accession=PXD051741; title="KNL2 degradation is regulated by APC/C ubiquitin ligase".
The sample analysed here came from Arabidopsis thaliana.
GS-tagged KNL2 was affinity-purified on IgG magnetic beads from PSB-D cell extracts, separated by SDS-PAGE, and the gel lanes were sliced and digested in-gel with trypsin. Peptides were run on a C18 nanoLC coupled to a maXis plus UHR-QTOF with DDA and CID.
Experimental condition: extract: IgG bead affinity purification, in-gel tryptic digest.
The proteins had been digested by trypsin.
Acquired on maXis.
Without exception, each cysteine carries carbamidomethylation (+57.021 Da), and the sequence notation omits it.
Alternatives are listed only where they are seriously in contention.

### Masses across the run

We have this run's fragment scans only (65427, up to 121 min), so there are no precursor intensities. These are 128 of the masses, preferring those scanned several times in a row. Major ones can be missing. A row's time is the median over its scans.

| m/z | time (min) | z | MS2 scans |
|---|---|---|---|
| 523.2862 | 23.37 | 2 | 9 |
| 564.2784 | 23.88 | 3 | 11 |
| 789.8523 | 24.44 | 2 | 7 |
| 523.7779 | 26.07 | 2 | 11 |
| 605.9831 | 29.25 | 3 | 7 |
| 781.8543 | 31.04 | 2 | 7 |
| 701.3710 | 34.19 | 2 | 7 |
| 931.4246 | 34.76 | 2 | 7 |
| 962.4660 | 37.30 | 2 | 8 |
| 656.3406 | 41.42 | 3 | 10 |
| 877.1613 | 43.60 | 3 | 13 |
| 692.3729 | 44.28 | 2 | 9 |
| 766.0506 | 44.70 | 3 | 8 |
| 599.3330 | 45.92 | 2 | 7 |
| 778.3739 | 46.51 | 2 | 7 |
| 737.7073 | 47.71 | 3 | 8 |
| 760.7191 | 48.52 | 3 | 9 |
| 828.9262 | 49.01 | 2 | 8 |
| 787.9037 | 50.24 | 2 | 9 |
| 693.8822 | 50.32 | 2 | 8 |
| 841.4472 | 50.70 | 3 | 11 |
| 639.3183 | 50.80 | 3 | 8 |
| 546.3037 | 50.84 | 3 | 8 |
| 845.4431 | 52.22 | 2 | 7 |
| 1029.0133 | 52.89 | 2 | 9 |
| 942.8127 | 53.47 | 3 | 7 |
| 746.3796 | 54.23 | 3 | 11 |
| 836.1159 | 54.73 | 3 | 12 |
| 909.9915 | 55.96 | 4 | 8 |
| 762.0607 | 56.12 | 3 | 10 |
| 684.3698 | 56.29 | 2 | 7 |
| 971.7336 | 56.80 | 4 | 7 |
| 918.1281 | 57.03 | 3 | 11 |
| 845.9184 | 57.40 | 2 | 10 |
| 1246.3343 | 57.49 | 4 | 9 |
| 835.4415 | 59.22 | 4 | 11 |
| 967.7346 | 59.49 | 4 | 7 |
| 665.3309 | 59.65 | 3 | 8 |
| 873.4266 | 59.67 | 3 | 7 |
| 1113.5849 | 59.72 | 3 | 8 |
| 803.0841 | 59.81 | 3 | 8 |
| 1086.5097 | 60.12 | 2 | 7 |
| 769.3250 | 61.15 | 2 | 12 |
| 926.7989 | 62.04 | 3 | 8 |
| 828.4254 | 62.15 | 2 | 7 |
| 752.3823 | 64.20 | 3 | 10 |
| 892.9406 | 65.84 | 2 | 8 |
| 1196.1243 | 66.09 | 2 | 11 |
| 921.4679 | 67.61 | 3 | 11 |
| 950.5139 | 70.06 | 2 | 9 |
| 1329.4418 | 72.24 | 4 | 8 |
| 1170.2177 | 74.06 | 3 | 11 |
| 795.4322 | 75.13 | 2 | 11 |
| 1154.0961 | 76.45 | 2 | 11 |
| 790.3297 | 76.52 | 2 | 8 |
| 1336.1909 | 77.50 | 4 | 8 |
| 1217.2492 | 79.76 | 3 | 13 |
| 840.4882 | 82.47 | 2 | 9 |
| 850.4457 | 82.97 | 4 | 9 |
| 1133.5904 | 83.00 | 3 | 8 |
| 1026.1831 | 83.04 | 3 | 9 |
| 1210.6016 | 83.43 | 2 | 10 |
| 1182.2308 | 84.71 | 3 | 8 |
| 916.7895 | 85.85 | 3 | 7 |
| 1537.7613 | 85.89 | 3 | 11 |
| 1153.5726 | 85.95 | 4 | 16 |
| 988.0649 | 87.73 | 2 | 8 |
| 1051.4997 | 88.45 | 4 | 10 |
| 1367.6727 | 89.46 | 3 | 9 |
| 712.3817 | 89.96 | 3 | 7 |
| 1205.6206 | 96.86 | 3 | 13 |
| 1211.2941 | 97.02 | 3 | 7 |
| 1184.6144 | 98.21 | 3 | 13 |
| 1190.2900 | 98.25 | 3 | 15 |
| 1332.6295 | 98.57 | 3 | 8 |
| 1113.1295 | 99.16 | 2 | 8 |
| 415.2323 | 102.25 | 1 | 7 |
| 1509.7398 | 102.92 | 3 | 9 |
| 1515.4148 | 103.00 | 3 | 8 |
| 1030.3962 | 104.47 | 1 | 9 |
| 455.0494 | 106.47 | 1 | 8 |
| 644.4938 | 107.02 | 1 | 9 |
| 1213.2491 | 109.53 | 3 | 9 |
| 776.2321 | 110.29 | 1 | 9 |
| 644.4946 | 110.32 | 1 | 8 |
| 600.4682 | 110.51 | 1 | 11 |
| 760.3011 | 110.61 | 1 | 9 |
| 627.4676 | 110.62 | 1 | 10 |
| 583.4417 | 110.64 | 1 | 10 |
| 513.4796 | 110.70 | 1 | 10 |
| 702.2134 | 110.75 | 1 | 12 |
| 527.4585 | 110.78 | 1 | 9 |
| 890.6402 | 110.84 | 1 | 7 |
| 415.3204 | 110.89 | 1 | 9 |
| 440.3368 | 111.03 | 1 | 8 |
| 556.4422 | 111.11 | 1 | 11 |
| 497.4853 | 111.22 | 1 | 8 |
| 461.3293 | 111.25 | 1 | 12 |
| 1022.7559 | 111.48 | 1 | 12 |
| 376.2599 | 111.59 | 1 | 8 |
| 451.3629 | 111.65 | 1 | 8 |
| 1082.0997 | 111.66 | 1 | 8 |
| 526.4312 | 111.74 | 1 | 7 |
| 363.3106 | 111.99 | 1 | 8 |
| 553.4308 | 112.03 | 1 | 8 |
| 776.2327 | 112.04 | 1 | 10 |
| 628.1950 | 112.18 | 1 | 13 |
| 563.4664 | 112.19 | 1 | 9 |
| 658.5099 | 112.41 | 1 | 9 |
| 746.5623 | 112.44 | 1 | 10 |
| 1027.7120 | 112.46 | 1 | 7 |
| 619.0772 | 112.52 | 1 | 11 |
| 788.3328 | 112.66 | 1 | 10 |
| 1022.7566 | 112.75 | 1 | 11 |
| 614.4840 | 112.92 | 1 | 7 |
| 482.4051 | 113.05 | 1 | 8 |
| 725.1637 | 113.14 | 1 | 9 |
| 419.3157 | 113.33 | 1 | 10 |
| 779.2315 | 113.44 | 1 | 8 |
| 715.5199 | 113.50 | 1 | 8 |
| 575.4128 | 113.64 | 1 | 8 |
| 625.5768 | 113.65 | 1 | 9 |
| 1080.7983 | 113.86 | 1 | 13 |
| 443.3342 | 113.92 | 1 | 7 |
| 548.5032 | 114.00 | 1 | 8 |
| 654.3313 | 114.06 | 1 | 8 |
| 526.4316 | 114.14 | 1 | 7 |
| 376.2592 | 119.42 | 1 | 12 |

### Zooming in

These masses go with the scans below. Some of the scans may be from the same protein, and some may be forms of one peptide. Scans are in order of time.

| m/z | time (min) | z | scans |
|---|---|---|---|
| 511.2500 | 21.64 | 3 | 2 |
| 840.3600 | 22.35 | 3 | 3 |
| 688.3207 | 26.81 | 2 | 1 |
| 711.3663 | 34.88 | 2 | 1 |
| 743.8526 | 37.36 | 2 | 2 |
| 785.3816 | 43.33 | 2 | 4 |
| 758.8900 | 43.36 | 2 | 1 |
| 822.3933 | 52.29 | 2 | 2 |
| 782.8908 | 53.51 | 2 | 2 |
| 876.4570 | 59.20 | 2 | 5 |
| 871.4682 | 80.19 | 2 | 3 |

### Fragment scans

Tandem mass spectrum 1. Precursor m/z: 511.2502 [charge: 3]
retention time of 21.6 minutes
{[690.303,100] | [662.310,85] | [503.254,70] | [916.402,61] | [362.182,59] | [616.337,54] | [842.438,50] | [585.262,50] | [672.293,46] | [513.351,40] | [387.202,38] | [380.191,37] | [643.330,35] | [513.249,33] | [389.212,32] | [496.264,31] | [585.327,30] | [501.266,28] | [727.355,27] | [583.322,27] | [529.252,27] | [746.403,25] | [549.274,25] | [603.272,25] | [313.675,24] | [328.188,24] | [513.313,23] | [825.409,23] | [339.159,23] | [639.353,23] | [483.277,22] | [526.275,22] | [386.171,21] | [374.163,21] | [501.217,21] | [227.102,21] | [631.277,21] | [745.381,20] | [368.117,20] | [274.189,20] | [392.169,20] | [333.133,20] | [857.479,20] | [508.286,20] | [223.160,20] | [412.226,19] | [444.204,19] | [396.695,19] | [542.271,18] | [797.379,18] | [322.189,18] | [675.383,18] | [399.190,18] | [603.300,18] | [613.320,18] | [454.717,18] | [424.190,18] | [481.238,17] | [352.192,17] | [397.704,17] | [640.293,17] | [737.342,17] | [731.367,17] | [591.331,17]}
Fragment annotation: 389.212 is y_3; 503.254 is y_4; 616.337 is y_5; 745.381 is y_6; 842.438 is y_7; 387.202 is b_3; 603.272 is b_5; 690.303 is b_6; 916.402 is b_8; 825.409 is y_7-17; 585.262 is b_5-18; 672.293 is b_6-18; 662.310 is a_6
Best match: RTEESSPEINVDR [confident, 99%]
Source protein: a variant or close relative of E3 ubiquitin-protein ligase HOS1 (HOS1, Q84JU6)

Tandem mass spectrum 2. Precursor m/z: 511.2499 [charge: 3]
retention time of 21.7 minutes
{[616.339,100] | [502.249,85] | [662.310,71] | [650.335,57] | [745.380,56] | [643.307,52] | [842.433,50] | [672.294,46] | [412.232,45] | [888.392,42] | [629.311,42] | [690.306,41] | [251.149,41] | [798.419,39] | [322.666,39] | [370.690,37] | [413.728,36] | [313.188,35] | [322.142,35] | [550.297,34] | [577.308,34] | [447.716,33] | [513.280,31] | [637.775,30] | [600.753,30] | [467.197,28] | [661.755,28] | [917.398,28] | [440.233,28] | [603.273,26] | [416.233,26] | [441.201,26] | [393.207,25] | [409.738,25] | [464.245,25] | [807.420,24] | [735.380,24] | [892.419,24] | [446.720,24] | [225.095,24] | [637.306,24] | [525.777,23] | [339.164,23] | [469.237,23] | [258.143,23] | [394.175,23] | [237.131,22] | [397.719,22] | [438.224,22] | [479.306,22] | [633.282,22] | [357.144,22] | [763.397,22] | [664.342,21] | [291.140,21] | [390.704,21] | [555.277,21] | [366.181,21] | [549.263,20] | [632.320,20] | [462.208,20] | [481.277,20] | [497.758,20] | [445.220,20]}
The same precursor as scan 1 and at about the same time. The peaks in common include scan 1's b_5, b_6, y_5, y_6 and y_7.
Fragment annotation: 616.339 is y_5; 745.380 is y_6; 842.433 is y_7; 603.273 is b_5; 690.306 is b_6; 394.175 is b_7^2; 672.294 is b_6-18; 662.310 is a_6
Best match: RTEESSPEINVDR [probable, 90%]
Source protein: a variant or close relative of E3 ubiquitin-protein ligase HOS1 (HOS1, Q84JU6)

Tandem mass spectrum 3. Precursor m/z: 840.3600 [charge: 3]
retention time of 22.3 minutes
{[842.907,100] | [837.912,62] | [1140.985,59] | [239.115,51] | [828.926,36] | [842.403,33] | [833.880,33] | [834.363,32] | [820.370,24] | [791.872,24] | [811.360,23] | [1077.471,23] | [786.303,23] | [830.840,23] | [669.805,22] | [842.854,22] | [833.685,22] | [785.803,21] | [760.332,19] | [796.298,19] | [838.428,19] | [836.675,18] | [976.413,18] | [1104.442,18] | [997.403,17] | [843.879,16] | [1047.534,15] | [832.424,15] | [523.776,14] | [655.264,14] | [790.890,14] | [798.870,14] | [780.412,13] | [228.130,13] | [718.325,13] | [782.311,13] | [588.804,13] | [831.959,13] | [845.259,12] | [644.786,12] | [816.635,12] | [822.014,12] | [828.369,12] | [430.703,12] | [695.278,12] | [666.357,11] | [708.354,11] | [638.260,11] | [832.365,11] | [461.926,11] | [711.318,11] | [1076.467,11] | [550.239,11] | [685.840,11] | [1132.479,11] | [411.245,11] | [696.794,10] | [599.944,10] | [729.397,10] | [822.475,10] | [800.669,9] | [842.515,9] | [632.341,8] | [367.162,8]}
Fragment annotation: 411.245 is y_3; 523.776 is y_9^2; 811.360 is y_14^2; 976.413 is y_17^2; 1076.467 is y_19^2; 1140.985 is y_20^2; 239.115 is b_2; 655.264 is b_6; 997.403 is b_18^2; 1104.442 is b_20^2; 1132.479 is y_20-17^2; 834.363 is parent-18^3
Best match: THEEASQDSDEDEHQLAADVHR [probable, 90%]
Source protein: E3 ubiquitin-protein ligase HOS1 (HOS1, Q84JU6)

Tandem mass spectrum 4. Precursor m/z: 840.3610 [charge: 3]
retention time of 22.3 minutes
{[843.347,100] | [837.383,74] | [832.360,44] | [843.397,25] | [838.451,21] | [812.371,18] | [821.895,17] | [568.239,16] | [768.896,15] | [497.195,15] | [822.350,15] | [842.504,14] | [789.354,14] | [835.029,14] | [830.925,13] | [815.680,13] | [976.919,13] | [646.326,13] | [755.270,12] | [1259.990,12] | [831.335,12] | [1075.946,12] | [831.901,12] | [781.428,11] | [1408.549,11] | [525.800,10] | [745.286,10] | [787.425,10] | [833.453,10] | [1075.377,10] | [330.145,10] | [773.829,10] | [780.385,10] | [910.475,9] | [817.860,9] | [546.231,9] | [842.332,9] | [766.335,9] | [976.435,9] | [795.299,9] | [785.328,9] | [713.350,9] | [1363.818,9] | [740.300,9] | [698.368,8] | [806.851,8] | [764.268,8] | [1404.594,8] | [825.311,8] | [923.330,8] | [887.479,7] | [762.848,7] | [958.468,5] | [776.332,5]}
Fragment annotation: 781.428 is y_7; 976.435 is y_17^2; 497.195 is b_4; 568.239 is b_5
Best match: THEEASQDSDEDEHQLAADVHR [possible, 60%]
Source protein: E3 ubiquitin-protein ligase HOS1 (HOS1, Q84JU6), if the peptide is right

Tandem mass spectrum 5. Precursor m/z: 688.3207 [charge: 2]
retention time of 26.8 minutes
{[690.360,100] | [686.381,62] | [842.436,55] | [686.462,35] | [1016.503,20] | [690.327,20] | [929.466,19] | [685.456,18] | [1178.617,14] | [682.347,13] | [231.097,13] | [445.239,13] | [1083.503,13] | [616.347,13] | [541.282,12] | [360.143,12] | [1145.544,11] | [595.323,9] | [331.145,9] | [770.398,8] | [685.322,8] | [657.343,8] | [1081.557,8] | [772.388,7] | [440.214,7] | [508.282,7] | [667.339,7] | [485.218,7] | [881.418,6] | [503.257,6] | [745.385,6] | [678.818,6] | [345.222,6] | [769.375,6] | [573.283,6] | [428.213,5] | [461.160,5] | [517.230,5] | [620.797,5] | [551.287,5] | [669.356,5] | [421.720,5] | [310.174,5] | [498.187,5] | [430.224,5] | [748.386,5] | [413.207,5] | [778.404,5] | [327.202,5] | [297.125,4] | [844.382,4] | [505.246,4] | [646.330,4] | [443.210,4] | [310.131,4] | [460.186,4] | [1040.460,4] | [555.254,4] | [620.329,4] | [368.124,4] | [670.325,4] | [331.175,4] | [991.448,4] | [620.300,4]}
Compared with scan 2, this peptide measures about 156.10 Da lighter. The peaks in common include that scan's y_5, y_6 and y_7.
Fragment annotation: 503.257 is y_4; 616.347 is y_5; 745.385 is y_6; 842.436 is y_7; 421.720 is y_7^2; 929.466 is y_8; 1016.503 is y_9; 1145.544 is y_10; 573.283 is y_10^2; 231.097 is b_2; 360.143 is b_3; 413.207 is y_7-17^2; 327.202 is int. INV
Best match: TEESSPEINVDR [confident, 99%]
Source protein: a variant or close relative of E3 ubiquitin-protein ligase HOS1 (HOS1, Q84JU6)

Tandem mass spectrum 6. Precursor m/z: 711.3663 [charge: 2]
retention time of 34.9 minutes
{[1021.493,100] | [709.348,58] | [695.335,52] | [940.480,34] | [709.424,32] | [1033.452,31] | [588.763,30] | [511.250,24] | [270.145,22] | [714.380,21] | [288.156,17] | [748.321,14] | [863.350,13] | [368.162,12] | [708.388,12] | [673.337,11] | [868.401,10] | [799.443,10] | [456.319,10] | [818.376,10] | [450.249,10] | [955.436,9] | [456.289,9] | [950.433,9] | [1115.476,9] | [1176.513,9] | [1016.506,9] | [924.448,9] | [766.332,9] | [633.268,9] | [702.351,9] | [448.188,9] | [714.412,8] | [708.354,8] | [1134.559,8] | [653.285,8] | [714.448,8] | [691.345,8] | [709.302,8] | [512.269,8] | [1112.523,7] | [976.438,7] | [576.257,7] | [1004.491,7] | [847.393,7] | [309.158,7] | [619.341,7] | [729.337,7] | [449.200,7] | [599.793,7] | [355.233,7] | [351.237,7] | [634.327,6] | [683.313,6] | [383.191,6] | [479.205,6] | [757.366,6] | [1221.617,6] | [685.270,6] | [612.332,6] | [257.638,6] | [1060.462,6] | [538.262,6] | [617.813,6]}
Fragment annotation: 695.335 is y_6; 924.448 is y_8; 1021.493 is y_9; 511.250 is y_9^2; 1134.559 is y_10; 1221.617 is y_11; 288.156 is b_3; 270.145 is b_3-18; 702.351 is parent-18^2; 538.262 is int. PTQPN
Best match: SISLPTQPNYSSK [probable, 85%]
Source protein: E3 ubiquitin-protein ligase HOS1 (HOS1, Q84JU6)

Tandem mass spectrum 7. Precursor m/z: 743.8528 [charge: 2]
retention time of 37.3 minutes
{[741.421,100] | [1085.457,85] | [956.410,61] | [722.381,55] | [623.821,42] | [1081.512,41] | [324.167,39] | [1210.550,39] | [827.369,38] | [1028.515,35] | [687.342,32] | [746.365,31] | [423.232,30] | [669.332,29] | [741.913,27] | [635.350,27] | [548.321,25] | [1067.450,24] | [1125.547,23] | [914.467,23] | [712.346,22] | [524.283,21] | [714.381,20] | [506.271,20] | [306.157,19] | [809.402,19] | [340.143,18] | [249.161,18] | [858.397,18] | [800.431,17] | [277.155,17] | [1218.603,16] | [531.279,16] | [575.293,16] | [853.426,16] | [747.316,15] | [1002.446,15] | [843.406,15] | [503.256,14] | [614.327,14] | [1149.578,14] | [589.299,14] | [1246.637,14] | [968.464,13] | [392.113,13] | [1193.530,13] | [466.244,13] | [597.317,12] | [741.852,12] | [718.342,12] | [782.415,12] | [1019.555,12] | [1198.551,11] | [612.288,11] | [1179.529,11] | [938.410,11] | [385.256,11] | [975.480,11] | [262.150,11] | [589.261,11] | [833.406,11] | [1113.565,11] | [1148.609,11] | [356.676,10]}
Fragment annotation: 548.321 is y_4; 635.350 is y_5; 722.381 is y_6; 853.426 is y_7; 1081.512 is y_9; 1210.550 is y_10; 277.155 is b_2; 1193.530 is y_10-17; 747.316 is b_6-18; 249.161 is a_2
Best match: YIENNMSSPYLR [confident, 99%]
Source protein: E3 ubiquitin-protein ligase HOS1 (HOS1, Q84JU6)
Another precursor seems to contribute: M(+15.99)EDTNASVDPPKDGFTDLEK (3+), giving 392.113 is b_3; 809.402 is y_7; 1149.578 is y_10; 1246.637 is y_11

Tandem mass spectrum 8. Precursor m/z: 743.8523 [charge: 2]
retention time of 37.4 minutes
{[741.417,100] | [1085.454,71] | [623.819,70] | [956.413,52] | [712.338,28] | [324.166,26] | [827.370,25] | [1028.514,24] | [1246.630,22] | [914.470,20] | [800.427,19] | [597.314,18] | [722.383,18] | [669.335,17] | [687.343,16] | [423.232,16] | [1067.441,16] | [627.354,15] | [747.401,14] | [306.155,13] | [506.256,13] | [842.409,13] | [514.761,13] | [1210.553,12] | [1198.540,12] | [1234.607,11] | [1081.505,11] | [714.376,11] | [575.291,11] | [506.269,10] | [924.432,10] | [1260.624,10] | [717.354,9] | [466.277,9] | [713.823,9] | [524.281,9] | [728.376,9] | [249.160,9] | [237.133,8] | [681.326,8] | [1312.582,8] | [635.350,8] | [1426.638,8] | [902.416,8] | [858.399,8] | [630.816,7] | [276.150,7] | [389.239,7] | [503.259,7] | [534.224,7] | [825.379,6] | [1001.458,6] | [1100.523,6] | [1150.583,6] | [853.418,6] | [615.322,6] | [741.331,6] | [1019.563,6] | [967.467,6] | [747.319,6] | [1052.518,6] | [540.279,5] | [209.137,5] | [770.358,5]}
The same precursor as scan 7 and at about the same time. The peaks in common include that scan's y_5, y_6, y_7, y_9 and y_10.
Fragment annotation: 635.350 is y_5; 722.383 is y_6; 853.418 is y_7; 967.467 is y_8; 1081.505 is y_9; 1210.553 is y_10; 1312.582 is b_11; 747.319 is b_6-18; 249.160 is a_2
Best match: YIENNMSSPYLR [probable, 90%]
Source protein: E3 ubiquitin-protein ligase HOS1 (HOS1, Q84JU6)
Another precursor seems to contribute: M(+15.99)EDTNASVDPPKDGFTDLEK (3+), giving 389.239 is y_3; 924.432 is y_8; 1052.518 is y_9; 1246.630 is y_11

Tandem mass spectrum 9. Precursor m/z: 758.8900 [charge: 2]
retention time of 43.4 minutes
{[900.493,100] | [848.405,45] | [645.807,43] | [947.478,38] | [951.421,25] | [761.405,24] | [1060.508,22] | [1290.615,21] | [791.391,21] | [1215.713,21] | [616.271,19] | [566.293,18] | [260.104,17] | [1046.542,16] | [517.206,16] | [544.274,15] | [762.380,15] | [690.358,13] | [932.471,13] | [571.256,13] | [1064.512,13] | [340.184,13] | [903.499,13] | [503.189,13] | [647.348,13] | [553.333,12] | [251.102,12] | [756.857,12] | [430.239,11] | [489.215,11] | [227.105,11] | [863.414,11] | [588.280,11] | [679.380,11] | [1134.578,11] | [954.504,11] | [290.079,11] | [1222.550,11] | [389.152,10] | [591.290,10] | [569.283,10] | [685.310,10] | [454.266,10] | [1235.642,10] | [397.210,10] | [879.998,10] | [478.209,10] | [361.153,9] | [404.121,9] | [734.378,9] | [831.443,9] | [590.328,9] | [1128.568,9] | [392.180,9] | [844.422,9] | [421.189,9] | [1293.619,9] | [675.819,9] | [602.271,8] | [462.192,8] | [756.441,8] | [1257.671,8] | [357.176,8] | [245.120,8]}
Fragment annotation: 734.378 is y_6; 791.391 is y_7; 951.421 is y_8; 1064.512 is y_9; 1290.615 is y_11; 645.807 is y_11^2; 588.280 is y_10-18^2
Best match: ILPEICGPETYPK [probable, 90%]
Source protein: E3 ubiquitin-protein ligase HOS1 (HOS1, Q84JU6)

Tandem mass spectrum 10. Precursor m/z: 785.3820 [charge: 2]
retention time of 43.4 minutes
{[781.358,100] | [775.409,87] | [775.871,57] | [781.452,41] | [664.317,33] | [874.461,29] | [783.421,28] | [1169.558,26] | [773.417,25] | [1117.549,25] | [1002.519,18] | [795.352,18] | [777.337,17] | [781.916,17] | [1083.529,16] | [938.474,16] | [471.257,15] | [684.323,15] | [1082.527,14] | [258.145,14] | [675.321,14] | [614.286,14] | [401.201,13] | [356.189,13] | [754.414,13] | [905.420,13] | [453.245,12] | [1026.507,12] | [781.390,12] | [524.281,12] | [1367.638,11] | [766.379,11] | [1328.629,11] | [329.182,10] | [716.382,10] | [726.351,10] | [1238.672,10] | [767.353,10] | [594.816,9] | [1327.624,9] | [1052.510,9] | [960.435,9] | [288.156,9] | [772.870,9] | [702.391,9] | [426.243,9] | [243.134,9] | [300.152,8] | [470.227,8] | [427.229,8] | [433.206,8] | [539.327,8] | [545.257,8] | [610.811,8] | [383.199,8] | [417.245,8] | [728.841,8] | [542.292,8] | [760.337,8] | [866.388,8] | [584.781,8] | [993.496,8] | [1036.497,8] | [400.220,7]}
Fragment annotation: 775.409 is y_6; 938.474 is y_7; 1082.527 is y_9; 1169.558 is y_10; 1327.624 is y_12; 664.317 is y_12^2; 728.841 is y_13^2; 243.134 is b_2; 300.152 is b_3; 401.201 is b_4; 545.257 is b_6; 795.352 is b_8; 470.227 is b_5-18; 777.337 is b_8-18; 767.353 is a_8; 1083.529 is y_9+i; 1328.629 is y_12+i
Best match: IEGTSGSYPFENLR [confident, 99%]
Source protein: E3 ubiquitin-protein ligase HOS1 (HOS1, Q84JU6)
Another precursor seems to contribute: SVAAAAAAAAAASKPSNPLVAFEHK (3+), giving 258.145 is b_3; 329.182 is b_4; 400.220 is b_5; 471.257 is b_6; 542.292 is b_7

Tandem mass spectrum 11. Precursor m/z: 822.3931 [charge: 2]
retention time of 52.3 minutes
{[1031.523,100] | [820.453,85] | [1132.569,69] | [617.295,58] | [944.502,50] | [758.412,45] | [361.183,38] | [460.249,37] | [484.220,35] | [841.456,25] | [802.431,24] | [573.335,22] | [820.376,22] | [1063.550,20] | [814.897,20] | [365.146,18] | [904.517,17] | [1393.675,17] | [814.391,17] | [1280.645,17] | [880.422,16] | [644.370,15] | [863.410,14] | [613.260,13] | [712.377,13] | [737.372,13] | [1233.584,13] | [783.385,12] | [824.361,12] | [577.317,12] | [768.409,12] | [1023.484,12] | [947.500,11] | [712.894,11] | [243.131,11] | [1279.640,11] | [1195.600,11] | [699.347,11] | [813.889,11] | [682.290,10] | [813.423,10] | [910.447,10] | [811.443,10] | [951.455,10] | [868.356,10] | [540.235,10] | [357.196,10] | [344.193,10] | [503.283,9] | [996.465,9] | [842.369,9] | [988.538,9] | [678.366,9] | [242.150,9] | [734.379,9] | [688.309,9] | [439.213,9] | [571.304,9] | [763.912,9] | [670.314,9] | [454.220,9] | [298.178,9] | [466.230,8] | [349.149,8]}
Fragment annotation: 361.183 is y_3; 460.249 is y_4; 573.335 is y_5; 644.370 is y_6; 758.412 is y_7; 944.502 is y_8; 1031.523 is y_9; 1132.569 is y_10; 1279.640 is y_11; 1393.675 is y_12; 365.146 is b_3; 613.260 is b_5; 682.290 is b_6-18; 868.356 is b_7-18; 813.889 is parent-17^2; 349.149 is int. SNF; 814.391 is parent-17^2+i; 814.897 is parent-17^2+2i; 1280.645 is y_11+i
Best match: YSNFTSWNALVGER [confident, 99%]
Source protein: E3 ubiquitin-protein ligase HOS1 (HOS1, Q84JU6)

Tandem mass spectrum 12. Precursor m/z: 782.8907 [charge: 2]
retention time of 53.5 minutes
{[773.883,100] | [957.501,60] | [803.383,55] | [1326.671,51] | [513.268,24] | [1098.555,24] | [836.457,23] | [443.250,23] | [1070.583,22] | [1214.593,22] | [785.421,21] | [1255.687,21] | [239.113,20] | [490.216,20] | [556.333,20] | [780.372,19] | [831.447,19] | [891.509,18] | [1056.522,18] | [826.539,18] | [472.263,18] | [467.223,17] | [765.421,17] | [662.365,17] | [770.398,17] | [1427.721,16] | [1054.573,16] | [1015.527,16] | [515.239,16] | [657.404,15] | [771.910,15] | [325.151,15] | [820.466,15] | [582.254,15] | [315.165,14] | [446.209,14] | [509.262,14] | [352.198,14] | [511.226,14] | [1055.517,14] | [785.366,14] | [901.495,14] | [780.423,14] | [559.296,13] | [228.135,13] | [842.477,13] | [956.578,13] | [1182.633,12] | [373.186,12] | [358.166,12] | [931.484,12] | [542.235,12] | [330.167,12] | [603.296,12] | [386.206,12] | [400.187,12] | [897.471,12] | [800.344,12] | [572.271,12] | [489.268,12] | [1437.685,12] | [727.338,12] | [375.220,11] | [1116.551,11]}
Fragment annotation: 765.421 is y_7; 836.457 is y_8; 1098.555 is y_10; 1326.671 is y_12; 1427.721 is y_13; 239.113 is b_2; 352.198 is b_3; 467.223 is b_4; 582.254 is b_5; 800.344 is b_7; 773.883 is parent-18^2; 330.167 is int. TID
Best match: HTIDDFAATFGITR [confident, 99%]
Source protein: E3 ubiquitin-protein ligase HOS1 (HOS1, Q84JU6)

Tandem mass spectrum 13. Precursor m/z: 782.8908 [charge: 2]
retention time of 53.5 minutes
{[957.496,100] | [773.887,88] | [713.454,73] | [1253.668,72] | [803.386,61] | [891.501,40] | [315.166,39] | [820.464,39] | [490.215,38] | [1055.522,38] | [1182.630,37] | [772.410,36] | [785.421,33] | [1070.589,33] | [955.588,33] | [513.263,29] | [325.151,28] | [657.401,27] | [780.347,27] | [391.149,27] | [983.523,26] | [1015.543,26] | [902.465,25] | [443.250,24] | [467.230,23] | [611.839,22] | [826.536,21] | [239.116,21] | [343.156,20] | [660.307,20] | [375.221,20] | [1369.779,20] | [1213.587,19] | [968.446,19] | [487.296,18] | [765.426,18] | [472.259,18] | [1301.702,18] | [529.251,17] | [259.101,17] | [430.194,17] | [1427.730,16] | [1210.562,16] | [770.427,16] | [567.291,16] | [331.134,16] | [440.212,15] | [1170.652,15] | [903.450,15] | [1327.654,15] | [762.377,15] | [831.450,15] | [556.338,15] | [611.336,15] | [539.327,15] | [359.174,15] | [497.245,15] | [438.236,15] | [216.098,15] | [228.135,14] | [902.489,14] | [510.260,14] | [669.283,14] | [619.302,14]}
The same precursor as scan 12 and at about the same time. Shared peaks include scan 12's b_2, b_4, y_7 and y_13.
Fragment annotation: 765.426 is y_7; 983.523 is y_9; 1213.587 is y_11; 1427.730 is y_13; 239.116 is b_2; 467.230 is b_4; 773.887 is parent-18^2
Best match: HTIDDFAATFGITR [probable, 90%]
Source protein: E3 ubiquitin-protein ligase HOS1 (HOS1, Q84JU6)

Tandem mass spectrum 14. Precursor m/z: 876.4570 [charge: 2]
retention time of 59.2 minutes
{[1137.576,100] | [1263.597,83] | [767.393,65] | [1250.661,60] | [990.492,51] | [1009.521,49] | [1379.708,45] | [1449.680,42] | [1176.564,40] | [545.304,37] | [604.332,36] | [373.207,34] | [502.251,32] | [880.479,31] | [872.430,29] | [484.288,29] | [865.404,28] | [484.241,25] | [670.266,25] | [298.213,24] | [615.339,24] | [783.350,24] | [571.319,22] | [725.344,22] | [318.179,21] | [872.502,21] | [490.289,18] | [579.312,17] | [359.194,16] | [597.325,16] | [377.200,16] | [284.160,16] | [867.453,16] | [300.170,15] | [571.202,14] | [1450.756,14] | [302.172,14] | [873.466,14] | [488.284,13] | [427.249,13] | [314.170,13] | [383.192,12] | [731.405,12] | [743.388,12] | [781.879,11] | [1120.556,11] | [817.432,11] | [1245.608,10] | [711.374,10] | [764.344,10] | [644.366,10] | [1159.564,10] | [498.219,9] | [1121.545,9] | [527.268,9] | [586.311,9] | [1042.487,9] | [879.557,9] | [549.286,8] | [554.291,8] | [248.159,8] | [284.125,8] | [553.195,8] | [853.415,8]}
Fragment annotation: 248.159 is y_2; 377.200 is y_3; 490.289 is y_4; 604.332 is y_5; 767.393 is y_6; 880.479 is y_7; 1009.521 is y_8; 1137.576 is y_9; 1250.661 is y_10; 1379.708 is y_11; 1450.756 is y_12; 302.172 is b_3; 373.207 is b_4; 502.251 is b_5; 615.339 is b_6; 743.388 is b_7; 872.430 is b_8; 359.194 is y_3-18; 586.311 is y_5-18; 1120.556 is y_9-17; 284.160 is b_3-18; 484.241 is b_5-18; 597.325 is b_6-18; 1245.608 is b_11-17; 867.453 is parent-18^2; 314.170 is int. LAE
Best match: STLAELQEIYNLETK [confident, 99%]
Source protein: E3 ubiquitin-protein ligase HOS1 (HOS1, Q84JU6)

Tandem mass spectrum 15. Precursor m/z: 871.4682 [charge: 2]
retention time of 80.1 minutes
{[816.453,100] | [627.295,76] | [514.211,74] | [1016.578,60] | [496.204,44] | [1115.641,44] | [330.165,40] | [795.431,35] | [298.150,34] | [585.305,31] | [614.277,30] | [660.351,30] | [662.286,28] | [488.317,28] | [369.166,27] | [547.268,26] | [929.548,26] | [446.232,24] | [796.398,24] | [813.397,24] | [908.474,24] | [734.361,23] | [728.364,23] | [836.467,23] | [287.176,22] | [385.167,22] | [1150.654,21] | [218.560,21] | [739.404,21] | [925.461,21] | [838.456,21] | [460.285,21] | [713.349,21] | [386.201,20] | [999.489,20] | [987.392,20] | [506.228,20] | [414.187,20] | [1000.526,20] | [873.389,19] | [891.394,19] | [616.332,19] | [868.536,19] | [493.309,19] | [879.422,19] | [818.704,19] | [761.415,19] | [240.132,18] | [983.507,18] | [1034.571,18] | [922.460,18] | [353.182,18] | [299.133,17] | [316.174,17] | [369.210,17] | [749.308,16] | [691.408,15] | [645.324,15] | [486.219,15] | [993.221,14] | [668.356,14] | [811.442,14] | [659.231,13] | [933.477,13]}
Fragment annotation: 460.285 is y_4; 816.453 is y_8; 929.548 is y_9; 1016.578 is y_10; 1115.641 is y_11; 385.167 is b_4; 514.211 is b_5; 627.295 is b_6; 813.397 is b_8; 983.507 is b_10; 496.204 is b_5-18; 908.474 is b_9-18; 486.219 is a_5; 330.165 is int. SEL
Best match: (+26.02)-DGVSELVSIGEAVTALR [probable, 85%]
Source protein: E3 ubiquitin-protein ligase HOS1 (HOS1, Q84JU6)

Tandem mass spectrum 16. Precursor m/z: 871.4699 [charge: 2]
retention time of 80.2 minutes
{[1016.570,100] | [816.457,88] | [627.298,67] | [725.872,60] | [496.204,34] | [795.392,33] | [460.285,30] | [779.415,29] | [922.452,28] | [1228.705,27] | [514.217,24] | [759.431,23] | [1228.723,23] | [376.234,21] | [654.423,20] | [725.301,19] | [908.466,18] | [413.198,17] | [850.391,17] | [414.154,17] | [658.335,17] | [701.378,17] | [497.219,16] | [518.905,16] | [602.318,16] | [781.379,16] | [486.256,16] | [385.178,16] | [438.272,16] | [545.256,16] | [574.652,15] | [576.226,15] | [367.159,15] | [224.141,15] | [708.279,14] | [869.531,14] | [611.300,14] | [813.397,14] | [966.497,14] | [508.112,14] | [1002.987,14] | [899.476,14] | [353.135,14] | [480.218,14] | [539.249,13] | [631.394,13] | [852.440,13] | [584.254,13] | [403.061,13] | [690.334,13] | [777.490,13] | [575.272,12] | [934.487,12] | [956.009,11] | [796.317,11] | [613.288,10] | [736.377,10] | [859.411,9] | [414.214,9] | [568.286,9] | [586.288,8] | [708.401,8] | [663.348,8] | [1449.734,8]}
Same precursor as scan 15 and at about the same time. The peaks in common include scan 15's b_5, b_6, b_8, y_4, y_8 and y_10.
Fragment annotation: 460.285 is y_4; 759.431 is y_7; 816.457 is y_8; 1016.570 is y_10; 1228.723 is y_12; 514.217 is b_5; 627.298 is b_6; 813.397 is b_8; 367.159 is b_4-18; 496.204 is b_5-18; 795.392 is b_8-18; 908.466 is b_9-18
Best match: (+26.02)-DGVSELVSIGEAVTALR [probable, 85%]
Source protein: E3 ubiquitin-protein ligase HOS1 (HOS1, Q84JU6)

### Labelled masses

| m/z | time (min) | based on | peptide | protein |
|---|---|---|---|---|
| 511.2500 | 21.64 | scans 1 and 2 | RTEESSPEINVDR | a variant or close relative of HOS1 |
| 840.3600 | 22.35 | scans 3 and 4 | THEEASQDSDEDEHQLAADVHR | HOS1 |
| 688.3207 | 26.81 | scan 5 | TEESSPEINVDR | a variant or close relative of HOS1 |
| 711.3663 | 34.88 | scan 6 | SISLPTQPNYSSK | HOS1 |
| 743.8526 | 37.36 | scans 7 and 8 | YIENNMSSPYLR | HOS1 |
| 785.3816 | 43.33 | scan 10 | IEGTSGSYPFENLR | HOS1 |
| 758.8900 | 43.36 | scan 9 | ILPEICGPETYPK | HOS1 |
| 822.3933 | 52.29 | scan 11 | YSNFTSWNALVGER | HOS1 |
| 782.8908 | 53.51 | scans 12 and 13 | HTIDDFAATFGITR | HOS1 |
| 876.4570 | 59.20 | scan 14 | STLAELQEIYNLETK | HOS1 |
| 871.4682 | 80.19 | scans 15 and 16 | (+26.02)-DGVSELVSIGEAVTALR | HOS1 |

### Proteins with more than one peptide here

- Scans 1, 2, 3, 5, 6, 7, 8, 9, 10, 11, 12, 13, 14, 15 and 16: 11 peptides of E3 ubiquitin-protein ligase HOS1 (HOS1, Q84JU6) or of its close relatives. Scan 4 may belong here too.